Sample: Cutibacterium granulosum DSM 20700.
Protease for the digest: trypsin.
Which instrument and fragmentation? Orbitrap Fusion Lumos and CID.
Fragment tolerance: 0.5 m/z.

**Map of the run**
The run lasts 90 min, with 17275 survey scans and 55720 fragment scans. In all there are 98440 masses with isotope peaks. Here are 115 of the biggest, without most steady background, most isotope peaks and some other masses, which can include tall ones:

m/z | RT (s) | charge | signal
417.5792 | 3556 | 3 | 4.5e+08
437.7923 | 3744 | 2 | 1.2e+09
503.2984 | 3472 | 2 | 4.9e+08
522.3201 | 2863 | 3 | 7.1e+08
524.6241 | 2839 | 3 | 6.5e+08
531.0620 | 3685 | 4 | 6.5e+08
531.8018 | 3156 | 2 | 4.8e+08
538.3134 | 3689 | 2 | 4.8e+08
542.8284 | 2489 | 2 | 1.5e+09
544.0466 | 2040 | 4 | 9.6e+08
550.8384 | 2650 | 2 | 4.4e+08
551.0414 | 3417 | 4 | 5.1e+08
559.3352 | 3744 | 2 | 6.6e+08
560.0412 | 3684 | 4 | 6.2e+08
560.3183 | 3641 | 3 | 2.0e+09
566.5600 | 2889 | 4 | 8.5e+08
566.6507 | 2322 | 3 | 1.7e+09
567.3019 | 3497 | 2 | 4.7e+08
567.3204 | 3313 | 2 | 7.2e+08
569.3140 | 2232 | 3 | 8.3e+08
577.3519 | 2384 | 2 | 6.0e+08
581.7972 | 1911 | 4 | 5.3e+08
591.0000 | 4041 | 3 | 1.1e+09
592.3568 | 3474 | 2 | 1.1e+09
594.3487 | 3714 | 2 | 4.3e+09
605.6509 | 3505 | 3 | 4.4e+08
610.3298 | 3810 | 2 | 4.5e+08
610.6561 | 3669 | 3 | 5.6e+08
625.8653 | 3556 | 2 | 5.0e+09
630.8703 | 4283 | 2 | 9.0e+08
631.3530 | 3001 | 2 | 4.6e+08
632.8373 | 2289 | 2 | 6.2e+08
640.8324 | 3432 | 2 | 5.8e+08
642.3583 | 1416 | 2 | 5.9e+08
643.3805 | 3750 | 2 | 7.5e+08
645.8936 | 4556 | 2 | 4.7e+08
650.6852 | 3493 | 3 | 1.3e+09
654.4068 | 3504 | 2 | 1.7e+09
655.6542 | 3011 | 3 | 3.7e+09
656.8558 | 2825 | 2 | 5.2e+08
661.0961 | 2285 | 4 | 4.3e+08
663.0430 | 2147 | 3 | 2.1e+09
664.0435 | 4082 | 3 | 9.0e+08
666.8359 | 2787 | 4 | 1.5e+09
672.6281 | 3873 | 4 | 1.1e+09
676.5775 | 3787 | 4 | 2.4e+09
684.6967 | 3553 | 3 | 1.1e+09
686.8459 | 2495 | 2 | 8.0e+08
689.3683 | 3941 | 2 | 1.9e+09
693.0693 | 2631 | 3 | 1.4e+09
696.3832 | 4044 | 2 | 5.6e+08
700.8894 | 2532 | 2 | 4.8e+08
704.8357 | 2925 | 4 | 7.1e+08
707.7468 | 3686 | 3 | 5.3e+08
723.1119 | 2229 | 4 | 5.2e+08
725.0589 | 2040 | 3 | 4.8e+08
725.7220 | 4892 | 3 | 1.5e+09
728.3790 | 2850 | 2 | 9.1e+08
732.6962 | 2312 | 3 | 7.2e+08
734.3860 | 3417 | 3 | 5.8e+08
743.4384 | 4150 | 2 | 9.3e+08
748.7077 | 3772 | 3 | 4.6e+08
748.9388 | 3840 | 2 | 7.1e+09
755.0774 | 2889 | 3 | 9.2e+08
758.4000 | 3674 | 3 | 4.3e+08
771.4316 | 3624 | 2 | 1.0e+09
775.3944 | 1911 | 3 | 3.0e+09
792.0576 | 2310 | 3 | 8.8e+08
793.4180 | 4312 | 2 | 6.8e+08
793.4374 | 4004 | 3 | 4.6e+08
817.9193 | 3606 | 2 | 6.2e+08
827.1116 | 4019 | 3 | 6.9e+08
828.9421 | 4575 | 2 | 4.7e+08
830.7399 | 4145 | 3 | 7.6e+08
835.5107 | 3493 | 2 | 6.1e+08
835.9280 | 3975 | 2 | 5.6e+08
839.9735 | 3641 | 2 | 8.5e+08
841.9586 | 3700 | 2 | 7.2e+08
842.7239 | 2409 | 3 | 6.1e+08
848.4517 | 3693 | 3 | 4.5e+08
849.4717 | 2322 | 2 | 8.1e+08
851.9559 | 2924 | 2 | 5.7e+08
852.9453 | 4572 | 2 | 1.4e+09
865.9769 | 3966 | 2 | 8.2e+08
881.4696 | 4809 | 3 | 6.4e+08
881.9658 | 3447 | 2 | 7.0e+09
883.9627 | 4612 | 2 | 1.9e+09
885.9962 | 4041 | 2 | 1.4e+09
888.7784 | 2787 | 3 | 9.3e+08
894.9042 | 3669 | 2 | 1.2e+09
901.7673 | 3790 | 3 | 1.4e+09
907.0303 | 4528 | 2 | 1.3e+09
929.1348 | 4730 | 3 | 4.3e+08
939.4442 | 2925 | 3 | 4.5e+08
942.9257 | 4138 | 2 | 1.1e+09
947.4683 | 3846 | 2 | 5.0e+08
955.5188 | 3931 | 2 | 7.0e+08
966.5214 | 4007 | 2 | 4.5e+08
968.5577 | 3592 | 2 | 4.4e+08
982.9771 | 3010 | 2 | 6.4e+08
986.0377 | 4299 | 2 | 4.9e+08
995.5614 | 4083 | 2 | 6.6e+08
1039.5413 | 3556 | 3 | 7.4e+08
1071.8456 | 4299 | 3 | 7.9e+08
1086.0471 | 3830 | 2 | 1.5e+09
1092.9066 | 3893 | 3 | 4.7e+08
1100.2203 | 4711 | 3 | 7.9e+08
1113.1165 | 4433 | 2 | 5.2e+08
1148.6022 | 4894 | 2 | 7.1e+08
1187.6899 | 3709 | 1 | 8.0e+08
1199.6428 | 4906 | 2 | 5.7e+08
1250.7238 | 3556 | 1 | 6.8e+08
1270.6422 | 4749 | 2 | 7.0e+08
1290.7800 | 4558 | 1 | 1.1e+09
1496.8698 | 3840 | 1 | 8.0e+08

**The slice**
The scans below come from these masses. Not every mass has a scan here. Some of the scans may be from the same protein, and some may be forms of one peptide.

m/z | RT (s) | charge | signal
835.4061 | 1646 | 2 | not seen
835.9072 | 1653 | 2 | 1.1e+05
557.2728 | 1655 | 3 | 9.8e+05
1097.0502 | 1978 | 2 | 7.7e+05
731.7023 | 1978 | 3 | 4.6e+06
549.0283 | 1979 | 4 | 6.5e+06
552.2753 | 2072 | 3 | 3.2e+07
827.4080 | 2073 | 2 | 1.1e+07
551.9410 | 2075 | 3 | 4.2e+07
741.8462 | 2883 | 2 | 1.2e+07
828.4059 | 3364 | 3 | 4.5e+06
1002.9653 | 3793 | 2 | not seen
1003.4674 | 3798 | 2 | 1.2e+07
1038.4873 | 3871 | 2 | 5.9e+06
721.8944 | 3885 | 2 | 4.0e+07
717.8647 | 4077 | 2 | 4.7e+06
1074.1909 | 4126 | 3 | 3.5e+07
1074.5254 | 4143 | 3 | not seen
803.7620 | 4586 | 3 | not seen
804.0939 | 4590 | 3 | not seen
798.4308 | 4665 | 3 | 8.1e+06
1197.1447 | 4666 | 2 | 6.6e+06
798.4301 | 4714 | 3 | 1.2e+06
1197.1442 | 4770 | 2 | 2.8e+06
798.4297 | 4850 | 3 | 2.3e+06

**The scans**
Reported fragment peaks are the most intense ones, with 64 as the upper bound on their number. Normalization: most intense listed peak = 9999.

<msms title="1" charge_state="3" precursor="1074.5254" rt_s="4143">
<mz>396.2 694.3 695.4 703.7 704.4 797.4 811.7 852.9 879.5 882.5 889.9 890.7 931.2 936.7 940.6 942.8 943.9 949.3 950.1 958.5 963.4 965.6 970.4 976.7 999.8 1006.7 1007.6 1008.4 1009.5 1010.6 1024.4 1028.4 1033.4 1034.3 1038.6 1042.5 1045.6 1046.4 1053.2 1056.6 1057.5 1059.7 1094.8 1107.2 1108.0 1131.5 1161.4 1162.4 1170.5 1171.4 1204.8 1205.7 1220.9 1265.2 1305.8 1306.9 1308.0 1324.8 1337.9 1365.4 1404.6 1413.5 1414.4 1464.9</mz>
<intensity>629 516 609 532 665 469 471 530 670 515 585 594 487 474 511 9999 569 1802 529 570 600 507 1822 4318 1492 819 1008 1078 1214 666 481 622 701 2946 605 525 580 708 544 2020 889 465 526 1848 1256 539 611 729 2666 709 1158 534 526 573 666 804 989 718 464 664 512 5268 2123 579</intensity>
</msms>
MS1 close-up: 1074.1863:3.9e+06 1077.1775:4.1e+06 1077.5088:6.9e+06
Suggested sequence: FFTPGGSSTPMLTPEHLDTPLDYEN[Deamidated]LAAAK
Posterior probability: 0.55
Alternatives: FFTPGGSSTPMLTPEHLDTPLDYENLAAAK via the M+1 peak - 0.35
Deamidation and a 13C precursor both add about 1 Da.
From: NADH-quinone oxidoreductase subunit F (H641_05903, U1FA80)
Fragment ions (first sequence): {"396.2": "b3", "694.3": "b7", "882.5": "b9", "942.8": "y27+++", "949.3": "y17++ or b18-H2O++", "958.5": "b18++", "976.7": "y28+++", "999.8": "y18++ or b19-H2O++", "1056.6": "y19++", "1170.5": "y21++", "1306.9": "y12", "1308.0": "y24++", "1324.8": "b13", "1365.4": "y26++", "1413.5": "y27++"}

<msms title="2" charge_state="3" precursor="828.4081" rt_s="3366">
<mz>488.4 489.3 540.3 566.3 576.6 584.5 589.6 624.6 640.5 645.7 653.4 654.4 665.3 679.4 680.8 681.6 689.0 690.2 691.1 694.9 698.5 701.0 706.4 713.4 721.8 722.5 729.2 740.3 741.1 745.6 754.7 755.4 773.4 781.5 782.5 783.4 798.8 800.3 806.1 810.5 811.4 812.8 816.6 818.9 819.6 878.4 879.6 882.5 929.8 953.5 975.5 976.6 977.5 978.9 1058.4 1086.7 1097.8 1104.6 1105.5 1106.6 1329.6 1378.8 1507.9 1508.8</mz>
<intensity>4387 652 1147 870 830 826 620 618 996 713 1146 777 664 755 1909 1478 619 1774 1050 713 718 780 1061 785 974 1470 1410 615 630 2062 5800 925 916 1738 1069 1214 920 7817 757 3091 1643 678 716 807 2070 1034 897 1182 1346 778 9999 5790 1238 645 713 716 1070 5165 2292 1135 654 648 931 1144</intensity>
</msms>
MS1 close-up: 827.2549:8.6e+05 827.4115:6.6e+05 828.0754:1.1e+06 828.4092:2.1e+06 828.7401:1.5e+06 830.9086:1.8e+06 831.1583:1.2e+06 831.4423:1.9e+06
Suggested sequence: MHALIDAQGLQTVEPGDGDM[Oxidation]VLR via the M+1 peak
Posterior probability: 0.90
Alternatives: n/a
From: Amine oxidase (H641_05123, U1FBD3)
Fragment ions: {"488.4": "y9++", "566.3": "b5", "640.5": "b12++", "690.2": "b13++", "706.4": "y6", "745.6": "b14-H2O++", "754.7": "b14++", "773.4": "y14++", "878.4": "y8", "975.5": "y9", "976.6": "y9 iso1", "1086.7": "y10-H2O", "1104.6": "y10", "1105.5": "y10 iso1", "1378.8": "b13", "1507.9": "b14"}

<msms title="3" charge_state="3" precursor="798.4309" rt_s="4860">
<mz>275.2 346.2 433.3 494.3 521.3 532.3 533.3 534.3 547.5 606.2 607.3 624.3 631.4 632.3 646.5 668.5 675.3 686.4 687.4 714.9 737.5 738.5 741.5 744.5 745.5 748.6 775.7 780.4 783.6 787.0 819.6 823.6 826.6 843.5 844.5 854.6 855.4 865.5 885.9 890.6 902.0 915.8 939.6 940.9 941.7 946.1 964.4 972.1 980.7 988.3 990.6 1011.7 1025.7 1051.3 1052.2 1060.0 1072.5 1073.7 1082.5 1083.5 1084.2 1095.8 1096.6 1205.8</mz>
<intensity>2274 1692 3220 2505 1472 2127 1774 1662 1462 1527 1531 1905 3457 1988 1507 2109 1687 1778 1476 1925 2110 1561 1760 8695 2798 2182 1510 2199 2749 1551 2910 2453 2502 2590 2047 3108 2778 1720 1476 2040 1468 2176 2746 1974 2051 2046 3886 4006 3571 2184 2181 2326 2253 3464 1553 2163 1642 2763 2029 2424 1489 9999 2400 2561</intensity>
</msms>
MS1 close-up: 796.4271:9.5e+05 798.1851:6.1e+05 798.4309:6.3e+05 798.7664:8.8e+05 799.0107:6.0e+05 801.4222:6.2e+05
Suggested sequence: MYDTIIVGAGLAGLQAATTLSAAGK
Posterior probability: 0.99
Alternatives: n/a
From: Amine oxidase (H641_05123, U1FBD3)
Fragment ions: {"275.2": "y3", "346.2": "y4", "433.3": "y5", "606.2": "b5-H2O", "624.3": "b5", "737.5": "b6", "748.6": "y8", "819.6": "y9", "823.6": "b17++", "885.9": "y20++", "890.6": "y10", "964.4": "b9", "972.1": "b20-H2O++", "1051.3": "b22-H2O++", "1095.8": "b23++", "1205.8": "b12"}

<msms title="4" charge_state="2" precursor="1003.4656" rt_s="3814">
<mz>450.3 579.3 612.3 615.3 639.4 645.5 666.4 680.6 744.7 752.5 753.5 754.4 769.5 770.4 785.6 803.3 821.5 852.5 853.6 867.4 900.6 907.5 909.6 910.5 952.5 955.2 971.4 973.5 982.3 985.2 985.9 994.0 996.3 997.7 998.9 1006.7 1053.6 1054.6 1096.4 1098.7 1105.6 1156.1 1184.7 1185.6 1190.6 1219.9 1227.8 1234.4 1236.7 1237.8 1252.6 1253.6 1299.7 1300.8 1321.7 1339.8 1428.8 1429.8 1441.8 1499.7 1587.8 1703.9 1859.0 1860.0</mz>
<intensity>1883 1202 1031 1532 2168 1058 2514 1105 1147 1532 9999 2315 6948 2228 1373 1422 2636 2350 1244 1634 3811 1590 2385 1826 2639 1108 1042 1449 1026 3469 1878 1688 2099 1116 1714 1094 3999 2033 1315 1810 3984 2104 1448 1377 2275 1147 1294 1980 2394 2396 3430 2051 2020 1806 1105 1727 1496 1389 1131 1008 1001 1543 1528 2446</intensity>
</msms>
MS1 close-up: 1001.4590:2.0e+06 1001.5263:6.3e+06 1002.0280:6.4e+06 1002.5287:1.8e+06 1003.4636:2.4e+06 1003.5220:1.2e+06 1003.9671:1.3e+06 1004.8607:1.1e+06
Suggested sequence: SAIFSAEDMGSGVSSEFGVK via the M+1 peak
Posterior probability: 0.99
Alternatives: n/a
From: NADH-quinone oxidoreductase subunit F (H641_05903, U1FA80)
Fragment ions: {"450.3": "y4", "579.3": "y5", "666.4": "y6", "753.5": "y7", "754.4": "y7 iso1", "821.5": "b8", "852.5": "y8", "853.6": "y8 iso1", "867.4": "y17++", "909.6": "y9", "952.5": "b9", "994.0": "parent-H2O++", "1053.6": "y11", "1054.6": "y11 iso1", "1096.4": "b11", "1184.7": "y12", "1252.6": "b13", "1253.6": "b13 iso1", "1299.7": "y13", "1300.8": "y13 iso1", "1321.7": "b14-H2O", "1339.8": "b14", "1428.8": "y14", "1429.8": "y14 iso1", "1499.7": "y15", "1859.0": "b19"}

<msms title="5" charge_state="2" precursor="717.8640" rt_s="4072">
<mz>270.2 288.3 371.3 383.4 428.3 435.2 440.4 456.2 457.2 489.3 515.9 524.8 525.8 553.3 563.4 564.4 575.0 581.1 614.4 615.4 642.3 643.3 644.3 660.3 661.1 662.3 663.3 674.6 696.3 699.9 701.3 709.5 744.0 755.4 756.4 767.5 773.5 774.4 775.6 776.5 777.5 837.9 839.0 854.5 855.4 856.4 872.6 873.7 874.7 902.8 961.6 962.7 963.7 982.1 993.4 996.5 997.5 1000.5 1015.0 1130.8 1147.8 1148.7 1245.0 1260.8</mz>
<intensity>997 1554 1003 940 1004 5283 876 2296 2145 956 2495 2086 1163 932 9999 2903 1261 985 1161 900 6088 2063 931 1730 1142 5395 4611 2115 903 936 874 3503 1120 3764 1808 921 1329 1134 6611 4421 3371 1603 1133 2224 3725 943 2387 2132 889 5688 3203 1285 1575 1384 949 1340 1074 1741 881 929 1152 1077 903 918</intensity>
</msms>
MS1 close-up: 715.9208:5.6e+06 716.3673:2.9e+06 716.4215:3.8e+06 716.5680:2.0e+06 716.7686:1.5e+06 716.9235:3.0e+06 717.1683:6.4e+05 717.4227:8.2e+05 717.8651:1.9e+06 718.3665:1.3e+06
Suggested sequence: EGTWWLVQM[Oxidation]LR
Posterior probability: 0.99
Alternatives: n/a
From: NADH-quinone oxidoreductase subunit F (H641_05903, U1FA80)
Fragment ions: {"270.2": "b3-H2O or y2-H2O", "288.3": "y2 or b3", "435.2": "y3", "456.2": "b4-H2O", "563.4": "y4", "564.4": "y4 iso1", "642.3": "b5-H2O", "643.3": "b5-H2O iso1", "660.3": "b5", "662.3": "y5", "755.4": "b6-H2O", "756.4": "b6-H2O iso1", "773.5": "b6", "775.6": "y6", "854.5": "b7-H2O", "872.6": "b7", "961.6": "y7", "962.7": "y7 iso1", "1000.5": "b8", "1147.8": "y8 or b9", "1260.8": "b10"}

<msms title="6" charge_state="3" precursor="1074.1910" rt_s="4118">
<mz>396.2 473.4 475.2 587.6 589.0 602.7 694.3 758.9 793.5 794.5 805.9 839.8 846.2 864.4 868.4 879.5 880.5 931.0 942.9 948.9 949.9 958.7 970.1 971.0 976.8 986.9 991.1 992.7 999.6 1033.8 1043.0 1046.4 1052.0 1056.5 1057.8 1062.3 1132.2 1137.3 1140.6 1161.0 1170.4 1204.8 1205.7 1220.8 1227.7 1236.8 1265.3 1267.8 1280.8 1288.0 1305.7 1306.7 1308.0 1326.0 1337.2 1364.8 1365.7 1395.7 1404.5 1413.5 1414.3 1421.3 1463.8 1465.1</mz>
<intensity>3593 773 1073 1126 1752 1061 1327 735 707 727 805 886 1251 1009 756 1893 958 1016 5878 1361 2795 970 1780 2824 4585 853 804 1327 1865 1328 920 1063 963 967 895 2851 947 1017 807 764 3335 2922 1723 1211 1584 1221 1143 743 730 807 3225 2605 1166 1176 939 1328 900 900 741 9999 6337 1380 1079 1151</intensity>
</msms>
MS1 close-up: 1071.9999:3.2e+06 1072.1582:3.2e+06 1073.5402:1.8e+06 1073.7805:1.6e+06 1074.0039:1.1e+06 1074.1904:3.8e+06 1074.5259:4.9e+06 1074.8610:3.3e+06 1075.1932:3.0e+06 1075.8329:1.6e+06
Suggested sequence: FFTPGGSSTPMLTPEHLDTPLDYENLAAAK
Posterior probability: 0.99
Alternatives: n/a
From: NADH-quinone oxidoreductase subunit F (H641_05903, U1FA80)
Fragment ions: {"396.2": "b3", "473.4": "y5", "475.2": "b4-H2O", "694.3": "b7", "864.4": "b9-H2O", "879.5": "y8", "880.5": "y8 iso1", "942.9": "y27+++", "948.9": "y17++", "958.7": "b18++", "999.6": "y18++", "1056.5": "y19++", "1057.8": "b20++", "1161.0": "y21-H2O++", "1170.4": "y21++", "1204.8": "y11", "1205.7": "y11 iso1", "1220.8": "y22++", "1305.7": "y12", "1306.7": "y12 iso1", "1308.0": "y24++", "1364.8": "y26++", "1413.5": "y27++", "1463.8": "y28++"}

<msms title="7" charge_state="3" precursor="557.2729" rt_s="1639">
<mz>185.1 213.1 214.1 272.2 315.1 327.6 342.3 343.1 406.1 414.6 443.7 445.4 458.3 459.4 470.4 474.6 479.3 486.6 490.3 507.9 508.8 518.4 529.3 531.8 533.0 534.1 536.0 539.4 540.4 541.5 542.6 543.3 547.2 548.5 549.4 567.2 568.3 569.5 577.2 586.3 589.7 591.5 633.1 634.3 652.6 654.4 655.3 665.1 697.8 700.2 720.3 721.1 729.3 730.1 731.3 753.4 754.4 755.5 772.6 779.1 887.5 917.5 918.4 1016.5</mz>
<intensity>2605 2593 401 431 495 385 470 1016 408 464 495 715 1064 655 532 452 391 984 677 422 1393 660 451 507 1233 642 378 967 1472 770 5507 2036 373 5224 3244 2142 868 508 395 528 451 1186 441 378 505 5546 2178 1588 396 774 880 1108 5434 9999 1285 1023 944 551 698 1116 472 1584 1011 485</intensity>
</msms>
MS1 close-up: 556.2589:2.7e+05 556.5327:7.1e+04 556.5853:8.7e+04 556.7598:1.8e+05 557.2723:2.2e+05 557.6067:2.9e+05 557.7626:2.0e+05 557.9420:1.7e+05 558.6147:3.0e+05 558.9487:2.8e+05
Suggested sequence: IVEM[Oxidation]GGQWVSPGHEK
Posterior probability: 0.99
Alternatives: n/a
From: Amine oxidase (H641_05123, U1FBD3)
Fragment ions: {"185.1": "a2", "213.1": "b2", "342.3": "b3", "486.6": "y13+++", "508.8": "b9++", "543.3": "b10-H2O++", "567.2": "y5", "568.3": "y5 iso1", "591.5": "y11++", "654.4": "y6", "655.3": "y6 iso1", "665.1": "y12++", "697.8": "b13++", "720.3": "y13-H2O++", "729.3": "y13++", "753.4": "y7", "779.1": "y14++", "917.5": "b8", "918.4": "b8 iso1", "1016.5": "b9"}

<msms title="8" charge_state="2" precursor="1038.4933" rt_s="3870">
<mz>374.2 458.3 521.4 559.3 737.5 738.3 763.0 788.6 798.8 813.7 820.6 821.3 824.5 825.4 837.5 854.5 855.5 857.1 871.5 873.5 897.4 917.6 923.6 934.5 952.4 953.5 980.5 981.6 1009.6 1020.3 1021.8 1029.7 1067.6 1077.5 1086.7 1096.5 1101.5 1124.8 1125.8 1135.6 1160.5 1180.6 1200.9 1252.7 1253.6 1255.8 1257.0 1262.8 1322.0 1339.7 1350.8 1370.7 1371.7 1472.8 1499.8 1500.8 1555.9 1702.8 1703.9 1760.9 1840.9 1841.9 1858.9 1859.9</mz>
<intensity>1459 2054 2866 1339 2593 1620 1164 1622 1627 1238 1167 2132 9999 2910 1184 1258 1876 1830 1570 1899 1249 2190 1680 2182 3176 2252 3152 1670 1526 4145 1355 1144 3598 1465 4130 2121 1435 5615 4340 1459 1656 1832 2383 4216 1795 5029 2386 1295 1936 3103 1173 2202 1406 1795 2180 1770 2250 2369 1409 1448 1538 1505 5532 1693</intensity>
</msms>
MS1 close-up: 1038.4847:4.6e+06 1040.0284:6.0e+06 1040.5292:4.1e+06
Suggested sequence: SAIFSAEDMGSGVSSEFGVKA
Posterior probability: 0.90
Alternatives: n/a
From: NADH-quinone oxidoreductase subunit F (H641_05903, U1FA80)
Fragment ions: {"374.2": "y4", "521.4": "y5", "559.3": "b6-H2O", "737.5": "y7", "738.3": "y7 iso1", "821.3": "b8", "824.5": "y8", "825.4": "y8 iso1", "923.6": "y9", "934.5": "b9-H2O", "952.4": "b9", "953.5": "b9 iso1", "980.5": "y10", "981.6": "y10 iso1", "1009.6": "b10", "1029.7": "parent-H2O++", "1067.6": "y11", "1096.5": "b11", "1124.8": "y12", "1125.8": "y12 iso1", "1135.6": "b12-H2O", "1252.7": "b13", "1253.6": "b13 iso1", "1255.8": "y13", "1339.7": "b14", "1370.7": "y14", "1371.7": "y14 iso1", "1499.8": "y15", "1500.8": "y15 iso1", "1555.9": "b16", "1702.8": "b17", "1703.9": "b17 iso1", "1840.9": "b19-H2O", "1841.9": "b19-H2O iso1", "1858.9": "b19", "1859.9": "b19 iso1"}

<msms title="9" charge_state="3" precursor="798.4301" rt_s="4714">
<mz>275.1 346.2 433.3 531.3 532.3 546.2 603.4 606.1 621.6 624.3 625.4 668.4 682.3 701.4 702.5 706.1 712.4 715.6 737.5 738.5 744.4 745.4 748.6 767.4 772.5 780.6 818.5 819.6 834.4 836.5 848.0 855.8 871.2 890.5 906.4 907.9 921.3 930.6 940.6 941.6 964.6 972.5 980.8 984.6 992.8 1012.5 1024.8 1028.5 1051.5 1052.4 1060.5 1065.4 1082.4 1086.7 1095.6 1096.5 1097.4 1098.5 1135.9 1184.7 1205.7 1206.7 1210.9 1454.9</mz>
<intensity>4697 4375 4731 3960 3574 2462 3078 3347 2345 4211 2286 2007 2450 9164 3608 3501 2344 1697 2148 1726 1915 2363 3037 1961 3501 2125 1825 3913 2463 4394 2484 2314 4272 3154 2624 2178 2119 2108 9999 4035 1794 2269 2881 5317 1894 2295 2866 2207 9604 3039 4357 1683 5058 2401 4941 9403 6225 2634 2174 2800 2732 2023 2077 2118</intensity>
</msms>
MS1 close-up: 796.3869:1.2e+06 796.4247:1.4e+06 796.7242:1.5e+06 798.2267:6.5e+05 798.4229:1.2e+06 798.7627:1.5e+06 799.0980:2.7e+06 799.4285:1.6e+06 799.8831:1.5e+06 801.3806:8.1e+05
Same precursor as scan 3, but 2 min earlier. The peaks in common include that scan's b12, b23++, y3, y4, y5, y8, y9 and y10.
Suggested sequence: MYDTIIVGAGLAGLQAATTLSAAGK
Posterior probability: 0.99
Alternatives: n/a
From: Amine oxidase (H641_05123, U1FBD3)
Fragment ions: {"275.1": "y3", "346.2": "y4", "433.3": "y5", "603.4": "b12++", "624.3": "b5", "625.4": "b5 iso1", "715.6": "y16++", "737.5": "b6", "748.6": "y8", "818.5": "b7-H2O", "819.6": "y9", "836.5": "b7", "890.5": "y10", "964.6": "b9", "992.8": "y22++", "1024.8": "b21++", "1060.5": "b22++", "1086.7": "b23-H2O++", "1095.6": "b23++", "1205.7": "b12", "1206.7": "b12 iso1"}

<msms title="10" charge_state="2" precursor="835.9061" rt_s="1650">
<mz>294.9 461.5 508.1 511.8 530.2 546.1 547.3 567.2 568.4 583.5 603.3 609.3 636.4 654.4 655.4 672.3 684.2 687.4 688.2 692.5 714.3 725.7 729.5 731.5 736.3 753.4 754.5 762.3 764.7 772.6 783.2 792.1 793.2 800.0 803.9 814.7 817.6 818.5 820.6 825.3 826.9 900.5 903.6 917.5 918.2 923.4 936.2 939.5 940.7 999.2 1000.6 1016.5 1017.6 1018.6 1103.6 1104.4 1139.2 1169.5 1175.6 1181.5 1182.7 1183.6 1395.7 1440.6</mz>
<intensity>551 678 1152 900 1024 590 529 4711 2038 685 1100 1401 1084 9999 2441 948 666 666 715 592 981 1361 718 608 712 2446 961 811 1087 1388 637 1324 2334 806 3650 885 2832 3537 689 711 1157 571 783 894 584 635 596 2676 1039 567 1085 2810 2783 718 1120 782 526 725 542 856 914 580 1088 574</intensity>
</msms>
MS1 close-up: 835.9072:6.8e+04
Suggested sequence: IVEM[Oxidation]GGQWVSPGHEK via the M+1 peak
Posterior probability: 0.99
Alternatives: n/a
From: Amine oxidase (H641_05123, U1FBD3)
Fragment ions: {"567.2": "y5", "568.4": "y5 iso1", "603.3": "b6", "636.4": "y6-H2O", "654.4": "y6", "655.4": "y6 iso1", "714.3": "b7-NH3", "729.5": "y13++", "731.5": "b7", "753.4": "y7", "754.5": "y7 iso1", "900.5": "b8-NH3", "917.5": "b8", "939.5": "y8", "1016.5": "b9", "1103.6": "b10", "1104.4": "b10 iso1", "1181.5": "y11", "1182.7": "b11-H2O", "1440.6": "y13-NH3"}

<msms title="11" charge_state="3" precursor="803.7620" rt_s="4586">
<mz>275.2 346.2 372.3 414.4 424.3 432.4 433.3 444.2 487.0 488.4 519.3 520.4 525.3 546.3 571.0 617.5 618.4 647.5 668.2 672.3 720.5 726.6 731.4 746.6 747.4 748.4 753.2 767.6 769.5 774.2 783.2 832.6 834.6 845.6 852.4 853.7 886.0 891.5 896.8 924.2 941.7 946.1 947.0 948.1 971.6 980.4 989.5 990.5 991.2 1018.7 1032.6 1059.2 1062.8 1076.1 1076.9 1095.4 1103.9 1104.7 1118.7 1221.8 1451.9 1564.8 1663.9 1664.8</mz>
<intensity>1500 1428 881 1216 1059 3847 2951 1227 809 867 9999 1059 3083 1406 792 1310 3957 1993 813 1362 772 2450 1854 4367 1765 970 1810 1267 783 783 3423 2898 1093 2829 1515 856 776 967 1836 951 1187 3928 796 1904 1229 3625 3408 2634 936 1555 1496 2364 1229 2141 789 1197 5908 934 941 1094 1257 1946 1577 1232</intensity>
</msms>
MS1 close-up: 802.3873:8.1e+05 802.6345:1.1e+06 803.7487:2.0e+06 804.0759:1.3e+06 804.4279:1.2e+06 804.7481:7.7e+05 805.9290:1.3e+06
Compared with scan 3, this peptide measures about 15.99 Da heavier. The peaks in common include that scan's y3 and y4. Moved by the same mass, divided by the ion's charge: scan 3's b6 to 753.2, b9 to 980.4, b23++ to 1103.9.
Suggested sequence: M[Oxidation]YDTIIVGAGLAGLQAATTLSAAGK
Posterior probability: 0.99
Alternatives: n/a
From: Amine oxidase (H641_05123, U1FBD3)
Fragment ions: {"275.2": "y3", "346.2": "y4", "519.3": "b10++", "546.3": "y6", "647.5": "y7", "731.4": "y8-NH3", "753.2": "b6", "852.4": "b7", "891.5": "b8-H2O", "980.4": "b9", "1018.7": "y11", "1032.6": "b21++", "1059.2": "b22-H2O++", "1103.9": "b23++"}

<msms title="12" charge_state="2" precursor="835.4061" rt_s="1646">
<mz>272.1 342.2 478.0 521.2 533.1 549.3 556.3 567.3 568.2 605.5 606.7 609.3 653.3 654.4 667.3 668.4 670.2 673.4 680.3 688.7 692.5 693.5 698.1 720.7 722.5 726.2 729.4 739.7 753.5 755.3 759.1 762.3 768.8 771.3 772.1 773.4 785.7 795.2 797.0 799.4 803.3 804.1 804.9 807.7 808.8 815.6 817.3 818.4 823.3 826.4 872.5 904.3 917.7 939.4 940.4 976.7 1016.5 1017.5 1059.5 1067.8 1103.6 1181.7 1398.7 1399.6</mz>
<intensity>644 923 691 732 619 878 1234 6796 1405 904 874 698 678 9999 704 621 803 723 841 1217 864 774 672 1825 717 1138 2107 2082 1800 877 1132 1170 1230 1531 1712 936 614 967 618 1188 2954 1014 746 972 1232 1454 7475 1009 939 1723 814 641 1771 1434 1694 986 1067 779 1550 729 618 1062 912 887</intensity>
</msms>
The same neutral mass as scan 7, at another charge and at about the same time. The peaks in common include scan 7's b3, b9, b13++, y5, y6, y7 and y13++.
Suggested sequence: IVEM[Oxidation]GGQWVSPGHEK
Posterior probability: 0.99
Alternatives: n/a
From: Amine oxidase (H641_05123, U1FBD3)
Fragment ions: {"342.2": "b3", "549.3": "y5-H2O", "567.3": "y5", "568.2": "y5 iso1", "654.4": "y6", "698.1": "b13++", "729.4": "y13++", "753.5": "y7", "826.4": "parent-H2O++", "939.4": "y8", "1016.5": "b9", "1017.5": "b9 iso1", "1103.6": "b10", "1181.7": "y11"}

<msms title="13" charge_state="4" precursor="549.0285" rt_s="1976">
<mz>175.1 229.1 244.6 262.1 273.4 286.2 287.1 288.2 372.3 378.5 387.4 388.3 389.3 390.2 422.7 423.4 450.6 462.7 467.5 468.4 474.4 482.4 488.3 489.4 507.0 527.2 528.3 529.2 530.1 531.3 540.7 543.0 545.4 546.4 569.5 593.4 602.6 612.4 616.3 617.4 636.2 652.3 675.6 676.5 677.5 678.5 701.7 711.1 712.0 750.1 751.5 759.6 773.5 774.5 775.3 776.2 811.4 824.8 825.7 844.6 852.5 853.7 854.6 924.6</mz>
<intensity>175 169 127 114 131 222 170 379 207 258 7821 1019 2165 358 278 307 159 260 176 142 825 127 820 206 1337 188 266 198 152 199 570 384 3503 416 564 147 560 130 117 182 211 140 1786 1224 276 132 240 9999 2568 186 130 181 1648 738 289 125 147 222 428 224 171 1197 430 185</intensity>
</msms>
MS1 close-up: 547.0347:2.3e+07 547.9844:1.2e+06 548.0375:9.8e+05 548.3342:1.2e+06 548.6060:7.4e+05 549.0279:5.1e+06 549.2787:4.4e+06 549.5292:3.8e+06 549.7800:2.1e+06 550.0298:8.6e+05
Suggested sequence: SVSGHVAHPGQYEAPMGVTLR
Posterior probability: 0.99
Alternatives: n/a
From: NADH-quinone oxidoreductase subunit F (H641_05903, U1FA80)
Fragment ions: {"288.2": "y2", "372.3": "y3-NH3", "387.4": "y7++", "389.3": "y3", "390.2": "y3 iso1", "422.7": "y8++", "474.4": "b14+++", "488.3": "y4", "489.4": "y4 iso1", "507.0": "b15+++", "528.3": "y5-NH3", "545.4": "y5", "546.4": "y5 iso1", "675.6": "b13++", "711.1": "b14++", "773.5": "y7", "774.5": "y7 iso1", "824.8": "b16++", "853.7": "b17++"}

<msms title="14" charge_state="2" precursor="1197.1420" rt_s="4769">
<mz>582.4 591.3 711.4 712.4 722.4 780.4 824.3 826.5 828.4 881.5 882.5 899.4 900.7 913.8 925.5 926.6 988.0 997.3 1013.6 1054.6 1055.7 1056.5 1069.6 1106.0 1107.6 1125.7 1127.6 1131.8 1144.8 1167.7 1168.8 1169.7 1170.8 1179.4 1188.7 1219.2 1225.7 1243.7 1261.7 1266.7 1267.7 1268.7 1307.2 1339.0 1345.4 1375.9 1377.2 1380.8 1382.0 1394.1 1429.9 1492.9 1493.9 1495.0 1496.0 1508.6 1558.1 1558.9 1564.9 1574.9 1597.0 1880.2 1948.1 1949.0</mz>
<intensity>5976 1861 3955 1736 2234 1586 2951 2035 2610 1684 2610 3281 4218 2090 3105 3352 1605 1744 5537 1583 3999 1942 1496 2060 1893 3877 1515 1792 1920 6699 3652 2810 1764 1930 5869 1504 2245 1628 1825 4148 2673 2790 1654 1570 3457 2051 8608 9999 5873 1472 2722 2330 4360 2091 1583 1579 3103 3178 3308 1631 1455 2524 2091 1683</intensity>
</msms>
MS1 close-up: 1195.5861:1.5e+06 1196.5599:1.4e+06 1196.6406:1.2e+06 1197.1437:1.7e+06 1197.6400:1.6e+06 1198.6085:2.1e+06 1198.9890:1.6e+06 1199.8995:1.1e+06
Suggested sequence: MYDTIIVGAGLAGLQAATTLSAAGK
Posterior probability: 0.90
Alternatives: n/a
From: Amine oxidase (H641_05123, U1FBD3)
Fragment ions: {"1131.8": "y12 or y24++", "1375.9": "b14", "1429.9": "y16", "1558.1": "y18", "1558.9": "y18 iso1", "1574.9": "b16"}

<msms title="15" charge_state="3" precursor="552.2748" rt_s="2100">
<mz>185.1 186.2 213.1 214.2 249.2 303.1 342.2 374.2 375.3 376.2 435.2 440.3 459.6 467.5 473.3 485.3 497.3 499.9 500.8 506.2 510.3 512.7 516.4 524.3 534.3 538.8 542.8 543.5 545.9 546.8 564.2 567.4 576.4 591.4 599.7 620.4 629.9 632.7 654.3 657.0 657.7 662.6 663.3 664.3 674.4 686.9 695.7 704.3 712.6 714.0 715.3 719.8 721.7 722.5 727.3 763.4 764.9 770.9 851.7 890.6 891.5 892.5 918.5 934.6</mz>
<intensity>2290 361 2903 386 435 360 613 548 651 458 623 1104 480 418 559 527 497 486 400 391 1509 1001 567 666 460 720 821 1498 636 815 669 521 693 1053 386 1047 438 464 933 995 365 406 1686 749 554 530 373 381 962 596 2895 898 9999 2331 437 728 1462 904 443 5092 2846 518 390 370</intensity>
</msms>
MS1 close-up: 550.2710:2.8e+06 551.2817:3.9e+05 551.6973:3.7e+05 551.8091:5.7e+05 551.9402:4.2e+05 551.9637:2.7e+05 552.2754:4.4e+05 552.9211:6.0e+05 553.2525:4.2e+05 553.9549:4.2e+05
Suggested sequence: IVEMGGQWVSPGHEK via the M+1 peak
Posterior probability: 0.99
Alternatives: n/a
From: Amine oxidase (H641_05123, U1FBD3)
Fragment ions: {"185.1": "a2", "213.1": "b2", "342.2": "b3", "473.3": "b4", "534.3": "y9++", "567.4": "y5", "591.4": "y11++", "654.3": "y6", "657.0": "y12++", "715.3": "b7", "721.7": "y13++", "770.9": "y14++"}

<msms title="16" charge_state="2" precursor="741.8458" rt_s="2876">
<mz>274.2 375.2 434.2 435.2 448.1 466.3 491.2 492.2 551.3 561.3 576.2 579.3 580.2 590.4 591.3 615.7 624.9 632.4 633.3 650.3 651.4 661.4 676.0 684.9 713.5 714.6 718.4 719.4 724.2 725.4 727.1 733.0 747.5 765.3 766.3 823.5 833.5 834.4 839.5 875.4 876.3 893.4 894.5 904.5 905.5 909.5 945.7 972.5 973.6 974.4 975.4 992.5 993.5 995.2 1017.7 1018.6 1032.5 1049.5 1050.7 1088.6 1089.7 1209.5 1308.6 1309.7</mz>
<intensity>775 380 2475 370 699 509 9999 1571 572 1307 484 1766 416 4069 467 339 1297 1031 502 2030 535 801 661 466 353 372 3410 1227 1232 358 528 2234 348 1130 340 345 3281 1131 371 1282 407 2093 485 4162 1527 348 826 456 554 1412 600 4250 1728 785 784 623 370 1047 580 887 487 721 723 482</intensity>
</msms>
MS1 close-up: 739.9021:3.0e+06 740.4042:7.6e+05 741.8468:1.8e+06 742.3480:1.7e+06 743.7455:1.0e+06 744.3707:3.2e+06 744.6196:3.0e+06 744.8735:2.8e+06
Suggested sequence: SFC[Carbamidomethyl]ALADGAVGC[Carbamidomethyl]VR
Posterior probability: 0.99
Alternatives: n/a
From: NADH-quinone oxidoreductase subunit F (H641_05903, U1FA80)
Fragment ions: {"274.2": "y2", "434.2": "y3", "435.2": "y3 iso1", "448.1": "b4-H2O", "466.3": "b4", "491.2": "y4", "492.2": "y4 iso1", "551.3": "a5", "561.3": "b5-H2O", "579.3": "b5", "580.2": "b5 iso1", "590.4": "y5", "591.3": "y5 iso1", "624.9": "y12++", "632.4": "b6-H2O", "650.3": "b6", "651.4": "b6 iso1", "661.4": "y6", "718.4": "y7", "719.4": "y7 iso1", "733.0": "parent-H2O++", "765.3": "b7", "766.3": "b7 iso1", "833.5": "y8", "834.4": "y8 iso1", "875.4": "b9-H2O", "876.3": "b9-H2O iso1", "893.4": "b9", "894.5": "b9 iso1", "904.5": "y9", "905.5": "y9 iso1", "974.4": "b10-H2O", "975.4": "b10-H2O iso1", "992.5": "b10", "993.5": "b10 iso1", "1017.7": "y10", "1018.6": "y10 iso1", "1032.5": "b11-NH3", "1049.5": "b11", "1050.7": "b11 iso1", "1088.6": "y11", "1089.7": "y11 iso1", "1209.5": "b12", "1308.6": "b13", "1309.7": "b13 iso1"}

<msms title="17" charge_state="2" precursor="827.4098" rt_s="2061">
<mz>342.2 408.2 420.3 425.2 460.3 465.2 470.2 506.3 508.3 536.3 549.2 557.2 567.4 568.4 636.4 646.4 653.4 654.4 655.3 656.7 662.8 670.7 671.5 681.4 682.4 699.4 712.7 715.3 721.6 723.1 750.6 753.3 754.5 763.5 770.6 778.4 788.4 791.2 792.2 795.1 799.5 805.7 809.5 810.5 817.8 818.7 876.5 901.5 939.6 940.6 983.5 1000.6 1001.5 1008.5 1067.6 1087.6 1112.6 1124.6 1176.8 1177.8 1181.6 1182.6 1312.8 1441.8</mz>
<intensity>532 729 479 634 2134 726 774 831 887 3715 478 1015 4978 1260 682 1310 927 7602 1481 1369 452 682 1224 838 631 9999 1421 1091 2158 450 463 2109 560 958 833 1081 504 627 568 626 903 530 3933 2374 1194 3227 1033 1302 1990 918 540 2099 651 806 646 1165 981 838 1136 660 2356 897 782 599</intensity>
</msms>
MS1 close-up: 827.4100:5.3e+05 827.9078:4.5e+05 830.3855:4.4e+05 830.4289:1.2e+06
Compared with scan 7, this peptide measures about 15.99 Da lighter. Recurring here: scan 7's b3, y5, y6 and y7. Moved by the same mass, divided by the ion's charge: scan 7's b8 to 901.5, b9 to 1000.6, y13++ to 721.6.
Suggested sequence: IVEMGGQWVSPGHEK
Posterior probability: 0.99
Alternatives: n/a
From: Amine oxidase (H641_05123, U1FBD3)
Fragment ions: {"342.2": "b3", "470.2": "y4", "567.4": "y5", "568.4": "y5 iso1", "636.4": "y6-H2O", "654.4": "y6", "655.3": "y6 iso1", "715.3": "b7", "721.6": "y13++", "753.3": "y7", "754.5": "y7 iso1", "818.7": "parent-H2O++", "901.5": "b8", "939.6": "y8", "940.6": "y8 iso1", "983.5": "b9-NH3", "1000.6": "b9", "1001.5": "b9 iso1", "1067.6": "y9", "1087.6": "b10", "1124.6": "y10", "1181.6": "y11", "1182.6": "y11 iso1", "1312.8": "y12", "1441.8": "y13"}

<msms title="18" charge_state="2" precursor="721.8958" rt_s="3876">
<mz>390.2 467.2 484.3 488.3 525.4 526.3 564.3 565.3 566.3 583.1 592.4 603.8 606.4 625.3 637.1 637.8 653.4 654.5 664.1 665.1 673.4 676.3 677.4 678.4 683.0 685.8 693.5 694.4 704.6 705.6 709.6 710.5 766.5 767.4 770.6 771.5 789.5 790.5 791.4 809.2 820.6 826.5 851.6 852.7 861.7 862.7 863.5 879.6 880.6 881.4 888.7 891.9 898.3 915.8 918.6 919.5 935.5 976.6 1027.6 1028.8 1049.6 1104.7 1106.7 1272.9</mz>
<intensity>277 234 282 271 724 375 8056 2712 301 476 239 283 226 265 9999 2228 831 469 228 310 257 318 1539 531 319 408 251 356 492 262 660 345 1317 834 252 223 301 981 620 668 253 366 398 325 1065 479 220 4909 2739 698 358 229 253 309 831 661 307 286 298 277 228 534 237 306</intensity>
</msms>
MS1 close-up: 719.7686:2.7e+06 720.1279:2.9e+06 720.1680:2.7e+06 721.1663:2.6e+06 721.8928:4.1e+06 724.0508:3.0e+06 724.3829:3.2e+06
Suggested sequence: GIPAWQLLPYER
Posterior probability: 0.99
Alternatives: n/a
From: NADH-quinone oxidoreductase subunit F (H641_05903, U1FA80)
Fragment ions: {"525.4": "b5", "564.3": "y4", "565.3": "y4 iso1", "637.1": "y10++", "653.4": "b6", "654.5": "b6 iso1", "677.4": "y5", "678.4": "y5 iso1", "766.5": "b7", "767.4": "b7 iso1", "790.5": "y6", "791.4": "y6 iso1", "851.6": "a8", "861.7": "b8-H2O", "879.6": "b8", "880.6": "b8 iso1", "918.6": "y7", "976.6": "b9", "1104.7": "y8"}

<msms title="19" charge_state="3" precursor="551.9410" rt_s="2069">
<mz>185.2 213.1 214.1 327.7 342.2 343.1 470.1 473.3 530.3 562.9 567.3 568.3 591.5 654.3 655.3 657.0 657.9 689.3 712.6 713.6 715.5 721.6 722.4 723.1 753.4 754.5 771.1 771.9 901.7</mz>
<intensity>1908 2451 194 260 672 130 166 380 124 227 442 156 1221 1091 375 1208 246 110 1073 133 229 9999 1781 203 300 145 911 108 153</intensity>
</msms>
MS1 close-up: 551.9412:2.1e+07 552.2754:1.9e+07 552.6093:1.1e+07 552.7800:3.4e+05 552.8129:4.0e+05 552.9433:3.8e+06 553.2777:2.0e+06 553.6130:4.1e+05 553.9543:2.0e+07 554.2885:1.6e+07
Same neutral mass as scan 17, at another charge and at about the same time. Recurring here: that scan's b3, b7, y5, y6, y7 and y13++.
Suggested sequence: IVEMGGQWVSPGHEK
Posterior probability: 0.99
Alternatives: n/a
From: Amine oxidase (H641_05123, U1FBD3)
Fragment ions: {"185.2": "a2", "213.1": "b2", "327.7": "y6++", "342.2": "b3", "473.3": "b4", "530.3": "b5", "562.9": "y10++", "567.3": "y5", "568.3": "y5 iso1", "591.5": "y11++", "654.3": "y6", "655.3": "y6 iso1", "657.0": "y12++", "712.6": "y13-H2O++", "715.5": "b7", "721.6": "y13++", "753.4": "y7", "754.5": "y7 iso1", "771.1": "y14++"}

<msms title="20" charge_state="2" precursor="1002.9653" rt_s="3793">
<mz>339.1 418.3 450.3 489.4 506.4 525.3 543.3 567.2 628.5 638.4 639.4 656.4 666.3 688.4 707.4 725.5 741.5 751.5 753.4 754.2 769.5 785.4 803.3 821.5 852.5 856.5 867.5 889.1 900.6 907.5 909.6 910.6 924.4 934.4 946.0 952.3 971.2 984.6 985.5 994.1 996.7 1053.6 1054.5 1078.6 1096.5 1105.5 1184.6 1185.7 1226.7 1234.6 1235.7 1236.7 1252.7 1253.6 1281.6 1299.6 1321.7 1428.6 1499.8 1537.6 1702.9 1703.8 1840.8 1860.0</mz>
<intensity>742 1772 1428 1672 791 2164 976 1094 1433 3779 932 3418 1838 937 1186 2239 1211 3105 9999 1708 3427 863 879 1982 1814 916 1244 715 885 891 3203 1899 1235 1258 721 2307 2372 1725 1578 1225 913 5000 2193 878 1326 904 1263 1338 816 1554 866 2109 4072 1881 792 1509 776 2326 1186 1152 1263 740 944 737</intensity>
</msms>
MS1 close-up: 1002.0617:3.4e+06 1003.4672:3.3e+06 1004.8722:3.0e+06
Against scan 8, the neutral mass is about 71.06 Da lighter. Recurring here: scan 8's b8, b9, b11, b13 and b17. Shifted by that mass: that scan's y5 to 450.3 (y4 here), y7 to 666.3 (y6 here), y8 to 753.4 (y7 here), y9 to 852.5 (y8 here), y10 to 909.6 (y9 here).
Suggested sequence: SAIFSAEDMGSGVSSEFGVK
Posterior probability: 0.99
Alternatives: n/a
From: NADH-quinone oxidoreductase subunit F (H641_05903, U1FA80)
Fragment ions: {"450.3": "y4", "506.4": "b5", "666.3": "y6", "688.4": "b7-H2O", "753.4": "y7", "754.2": "y7 iso1", "803.3": "b8-H2O", "821.5": "b8", "852.5": "y8", "867.5": "y17++", "909.6": "y9", "910.6": "y9 iso1", "924.4": "a9 or y18++", "934.4": "b9-H2O", "952.3": "b9", "994.1": "parent-H2O++", "996.7": "y10", "1053.6": "y11", "1054.5": "y11 iso1", "1078.6": "b11-H2O", "1096.5": "b11", "1184.6": "y12", "1234.6": "b13-H2O", "1235.7": "b13-H2O iso1", "1252.7": "b13", "1253.6": "b13 iso1", "1281.6": "y13-H2O", "1299.6": "y13", "1321.7": "b14-H2O", "1428.6": "y14", "1499.8": "y15", "1537.6": "b16-H2O", "1702.9": "b17", "1703.8": "b17 iso1", "1840.8": "b19-H2O"}

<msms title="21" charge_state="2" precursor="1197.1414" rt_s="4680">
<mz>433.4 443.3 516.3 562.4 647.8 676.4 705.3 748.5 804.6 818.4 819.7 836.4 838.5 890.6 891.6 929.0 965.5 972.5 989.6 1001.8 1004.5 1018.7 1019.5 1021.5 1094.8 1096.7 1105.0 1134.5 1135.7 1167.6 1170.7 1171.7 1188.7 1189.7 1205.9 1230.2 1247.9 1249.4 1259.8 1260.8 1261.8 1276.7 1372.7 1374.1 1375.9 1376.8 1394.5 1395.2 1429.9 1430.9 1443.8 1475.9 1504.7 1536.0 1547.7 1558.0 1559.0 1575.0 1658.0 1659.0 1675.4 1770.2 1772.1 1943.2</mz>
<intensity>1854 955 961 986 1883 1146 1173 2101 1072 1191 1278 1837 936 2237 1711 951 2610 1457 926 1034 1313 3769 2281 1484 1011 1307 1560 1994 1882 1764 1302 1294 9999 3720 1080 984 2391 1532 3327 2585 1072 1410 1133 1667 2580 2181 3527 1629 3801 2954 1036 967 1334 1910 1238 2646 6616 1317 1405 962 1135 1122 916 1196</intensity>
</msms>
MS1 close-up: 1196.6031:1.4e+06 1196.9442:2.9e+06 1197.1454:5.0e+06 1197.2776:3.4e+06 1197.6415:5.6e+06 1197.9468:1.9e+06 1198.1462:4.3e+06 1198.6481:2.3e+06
The same neutral mass as scan 9, in a different charge state. The peaks in common include scan 9's b7, y5, y8, y9 and y10.
Suggested sequence: MYDTIIVGAGLAGLQAATTLSAAGK
Posterior probability: 0.99
Alternatives: n/a
From: Amine oxidase (H641_05123, U1FBD3)
Fragment ions: {"433.4": "y5", "748.5": "y8", "818.4": "b7-H2O", "819.7": "y9", "836.4": "b7", "890.6": "y10", "1018.7": "y11", "1019.5": "y11 iso1", "1021.5": "b10", "1259.8": "y14", "1260.8": "y14 iso1", "1372.7": "y15", "1375.9": "b14", "1376.8": "b14 iso1", "1429.9": "y16", "1430.9": "y16 iso1", "1475.9": "a15", "1558.0": "y18", "1575.0": "b16", "1770.2": "y20"}

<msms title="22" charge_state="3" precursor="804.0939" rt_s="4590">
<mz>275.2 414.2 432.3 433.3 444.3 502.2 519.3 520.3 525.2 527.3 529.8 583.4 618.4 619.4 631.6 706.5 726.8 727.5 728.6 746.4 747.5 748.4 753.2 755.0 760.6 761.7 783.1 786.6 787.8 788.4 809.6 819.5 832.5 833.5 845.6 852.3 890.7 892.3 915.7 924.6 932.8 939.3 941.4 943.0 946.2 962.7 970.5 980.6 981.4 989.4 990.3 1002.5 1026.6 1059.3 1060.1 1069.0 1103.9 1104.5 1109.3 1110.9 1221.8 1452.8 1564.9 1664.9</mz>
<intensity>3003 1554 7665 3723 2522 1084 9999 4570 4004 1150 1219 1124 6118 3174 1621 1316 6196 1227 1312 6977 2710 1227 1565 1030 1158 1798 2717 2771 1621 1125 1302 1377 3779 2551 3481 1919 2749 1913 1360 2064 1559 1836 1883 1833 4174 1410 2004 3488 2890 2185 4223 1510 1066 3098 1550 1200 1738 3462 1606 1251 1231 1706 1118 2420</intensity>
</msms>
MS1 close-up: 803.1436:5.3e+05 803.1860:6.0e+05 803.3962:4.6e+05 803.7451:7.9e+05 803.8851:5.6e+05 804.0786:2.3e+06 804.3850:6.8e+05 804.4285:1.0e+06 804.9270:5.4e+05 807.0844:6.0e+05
Relative to scan 11, this peptide measures about 1.00 Da heavier. Shared peaks include scan 11's b6, b7, b9, b10++ and y3.
Suggested sequence: M[Oxidation]YDTIIVGAGLAGLQ[Deamidated]AATTLSAAGK
Posterior probability: 0.80
Alternatives: M[Oxidation]YDTIIVGAGLAGLQAATTLSAAGK via the M+1 peak - 0.05
Deamidation and a 13C precursor both add about 1 Da.
From: Amine oxidase (H641_05123, U1FBD3)
Fragment ions (first sequence): {"275.2": "y3", "519.3": "b10++", "527.3": "b4", "753.2": "b6", "819.5": "y9", "852.3": "b7", "890.7": "y10", "943.0": "y21++", "962.7": "b9-H2O", "980.6": "b9", "989.4": "b20++", "1069.0": "b22++", "1104.5": "b23++", "1221.8": "b12"}

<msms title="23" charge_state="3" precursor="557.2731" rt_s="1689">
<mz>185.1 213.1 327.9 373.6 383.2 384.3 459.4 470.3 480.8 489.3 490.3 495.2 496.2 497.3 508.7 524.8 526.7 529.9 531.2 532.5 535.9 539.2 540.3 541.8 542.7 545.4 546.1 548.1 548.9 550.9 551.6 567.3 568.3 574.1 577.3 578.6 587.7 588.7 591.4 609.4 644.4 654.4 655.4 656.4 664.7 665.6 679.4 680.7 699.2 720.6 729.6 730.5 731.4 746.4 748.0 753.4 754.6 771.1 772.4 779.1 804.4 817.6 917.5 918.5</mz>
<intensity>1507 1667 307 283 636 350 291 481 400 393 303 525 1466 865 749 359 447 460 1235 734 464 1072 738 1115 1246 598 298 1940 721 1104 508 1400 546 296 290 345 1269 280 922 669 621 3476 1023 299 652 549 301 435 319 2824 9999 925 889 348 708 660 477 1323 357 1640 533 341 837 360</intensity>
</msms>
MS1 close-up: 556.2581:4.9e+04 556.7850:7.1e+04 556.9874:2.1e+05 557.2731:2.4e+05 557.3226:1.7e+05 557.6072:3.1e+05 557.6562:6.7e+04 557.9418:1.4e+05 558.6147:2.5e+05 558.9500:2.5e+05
The same neutral mass as scan 12, in a different charge state. The peaks in common include scan 12's y5, y6, y7 and y13++.
Suggested sequence: IVEM[Oxidation]GGQWVSPGHEK
Posterior probability: 0.99
Alternatives: n/a
From: Amine oxidase (H641_05123, U1FBD3)
Fragment ions: {"185.1": "a2", "213.1": "b2", "489.3": "b4", "567.3": "y5", "568.3": "y5 iso1", "591.4": "y11++", "654.4": "y6", "655.4": "y6 iso1", "729.6": "y13++", "753.4": "y7", "779.1": "y14++", "917.5": "b8", "918.5": "b8 iso1"}

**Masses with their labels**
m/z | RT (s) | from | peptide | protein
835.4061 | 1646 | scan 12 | IVEM[Oxidation]GGQWVSPGHEK | Amine oxidase (U1FBD3)
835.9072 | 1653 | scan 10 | IVEM[Oxidation]GGQWVSPGHEK via the M+1 peak | Amine oxidase (U1FBD3)
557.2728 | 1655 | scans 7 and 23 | IVEM[Oxidation]GGQWVSPGHEK | Amine oxidase (U1FBD3)
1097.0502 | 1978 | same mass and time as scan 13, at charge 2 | SVSGHVAHPGQYEAPMGVTLR | NADH-quinone oxidoreductase subunit F (U1FA80)
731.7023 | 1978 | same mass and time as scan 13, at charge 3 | SVSGHVAHPGQYEAPMGVTLR | NADH-quinone oxidoreductase subunit F (U1FA80)
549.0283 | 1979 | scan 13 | SVSGHVAHPGQYEAPMGVTLR | NADH-quinone oxidoreductase subunit F (U1FA80)
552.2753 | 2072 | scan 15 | IVEMGGQWVSPGHEK via the M+1 peak | Amine oxidase (U1FBD3)
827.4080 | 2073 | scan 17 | IVEMGGQWVSPGHEK | Amine oxidase (U1FBD3)
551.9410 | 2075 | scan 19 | IVEMGGQWVSPGHEK | Amine oxidase (U1FBD3)
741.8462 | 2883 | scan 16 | SFC[Carbamidomethyl]ALADGAVGC[Carbamidomethyl]VR | NADH-quinone oxidoreductase subunit F (U1FA80)
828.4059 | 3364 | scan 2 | MHALIDAQGLQTVEPGDGDM[Oxidation]VLR via the M+1 peak | Amine oxidase (U1FBD3)
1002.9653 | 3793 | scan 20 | SAIFSAEDMGSGVSSEFGVK | NADH-quinone oxidoreductase subunit F (U1FA80)
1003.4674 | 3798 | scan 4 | SAIFSAEDMGSGVSSEFGVK via the M+1 peak | NADH-quinone oxidoreductase subunit F (U1FA80)
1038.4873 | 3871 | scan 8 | SAIFSAEDMGSGVSSEFGVKA | NADH-quinone oxidoreductase subunit F (U1FA80)
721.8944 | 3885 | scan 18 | GIPAWQLLPYER | NADH-quinone oxidoreductase subunit F (U1FA80)
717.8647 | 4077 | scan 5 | EGTWWLVQM[Oxidation]LR | NADH-quinone oxidoreductase subunit F (U1FA80)
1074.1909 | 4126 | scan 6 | FFTPGGSSTPMLTPEHLDTPLDYENLAAAK | NADH-quinone oxidoreductase subunit F (U1FA80)
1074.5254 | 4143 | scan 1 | FFTPGGSSTPMLTPEHLDTPLDYEN[Deamidated]LAAAK (uncertain) | NADH-quinone oxidoreductase subunit F (U1FA80)
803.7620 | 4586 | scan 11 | M[Oxidation]YDTIIVGAGLAGLQAATTLSAAGK | Amine oxidase (U1FBD3)
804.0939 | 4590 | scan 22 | M[Oxidation]YDTIIVGAGLAGLQ[Deamidated]AATTLSAAGK (uncertain) | Amine oxidase (U1FBD3)
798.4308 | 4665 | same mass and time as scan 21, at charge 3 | MYDTIIVGAGLAGLQAATTLSAAGK | Amine oxidase (U1FBD3)
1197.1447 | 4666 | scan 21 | MYDTIIVGAGLAGLQAATTLSAAGK | Amine oxidase (U1FBD3)
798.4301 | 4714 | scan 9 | MYDTIIVGAGLAGLQAATTLSAAGK | Amine oxidase (U1FBD3)
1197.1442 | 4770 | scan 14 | MYDTIIVGAGLAGLQAATTLSAAGK | Amine oxidase (U1FBD3)
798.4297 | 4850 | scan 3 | MYDTIIVGAGLAGLQAATTLSAAGK | Amine oxidase (U1FBD3)

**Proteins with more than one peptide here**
- Scans 1, 4, 5, 6, 8, 13, 16, 18 and 20: 7 peptides of NADH-quinone oxidoreductase subunit F (H641_05903, U1FA80). These scans cover residues 251-271, 288-317, 358-368, 394-407 and 423-455 of its 455 residues.
- Scans 2, 3, 7, 9, 10, 11, 12, 14, 15, 17, 19, 21, 22 and 23: 3 peptides of Amine oxidase (H641_05123, U1FBD3). These scans cover residues 1-25 and 50-87 of its 453 residues.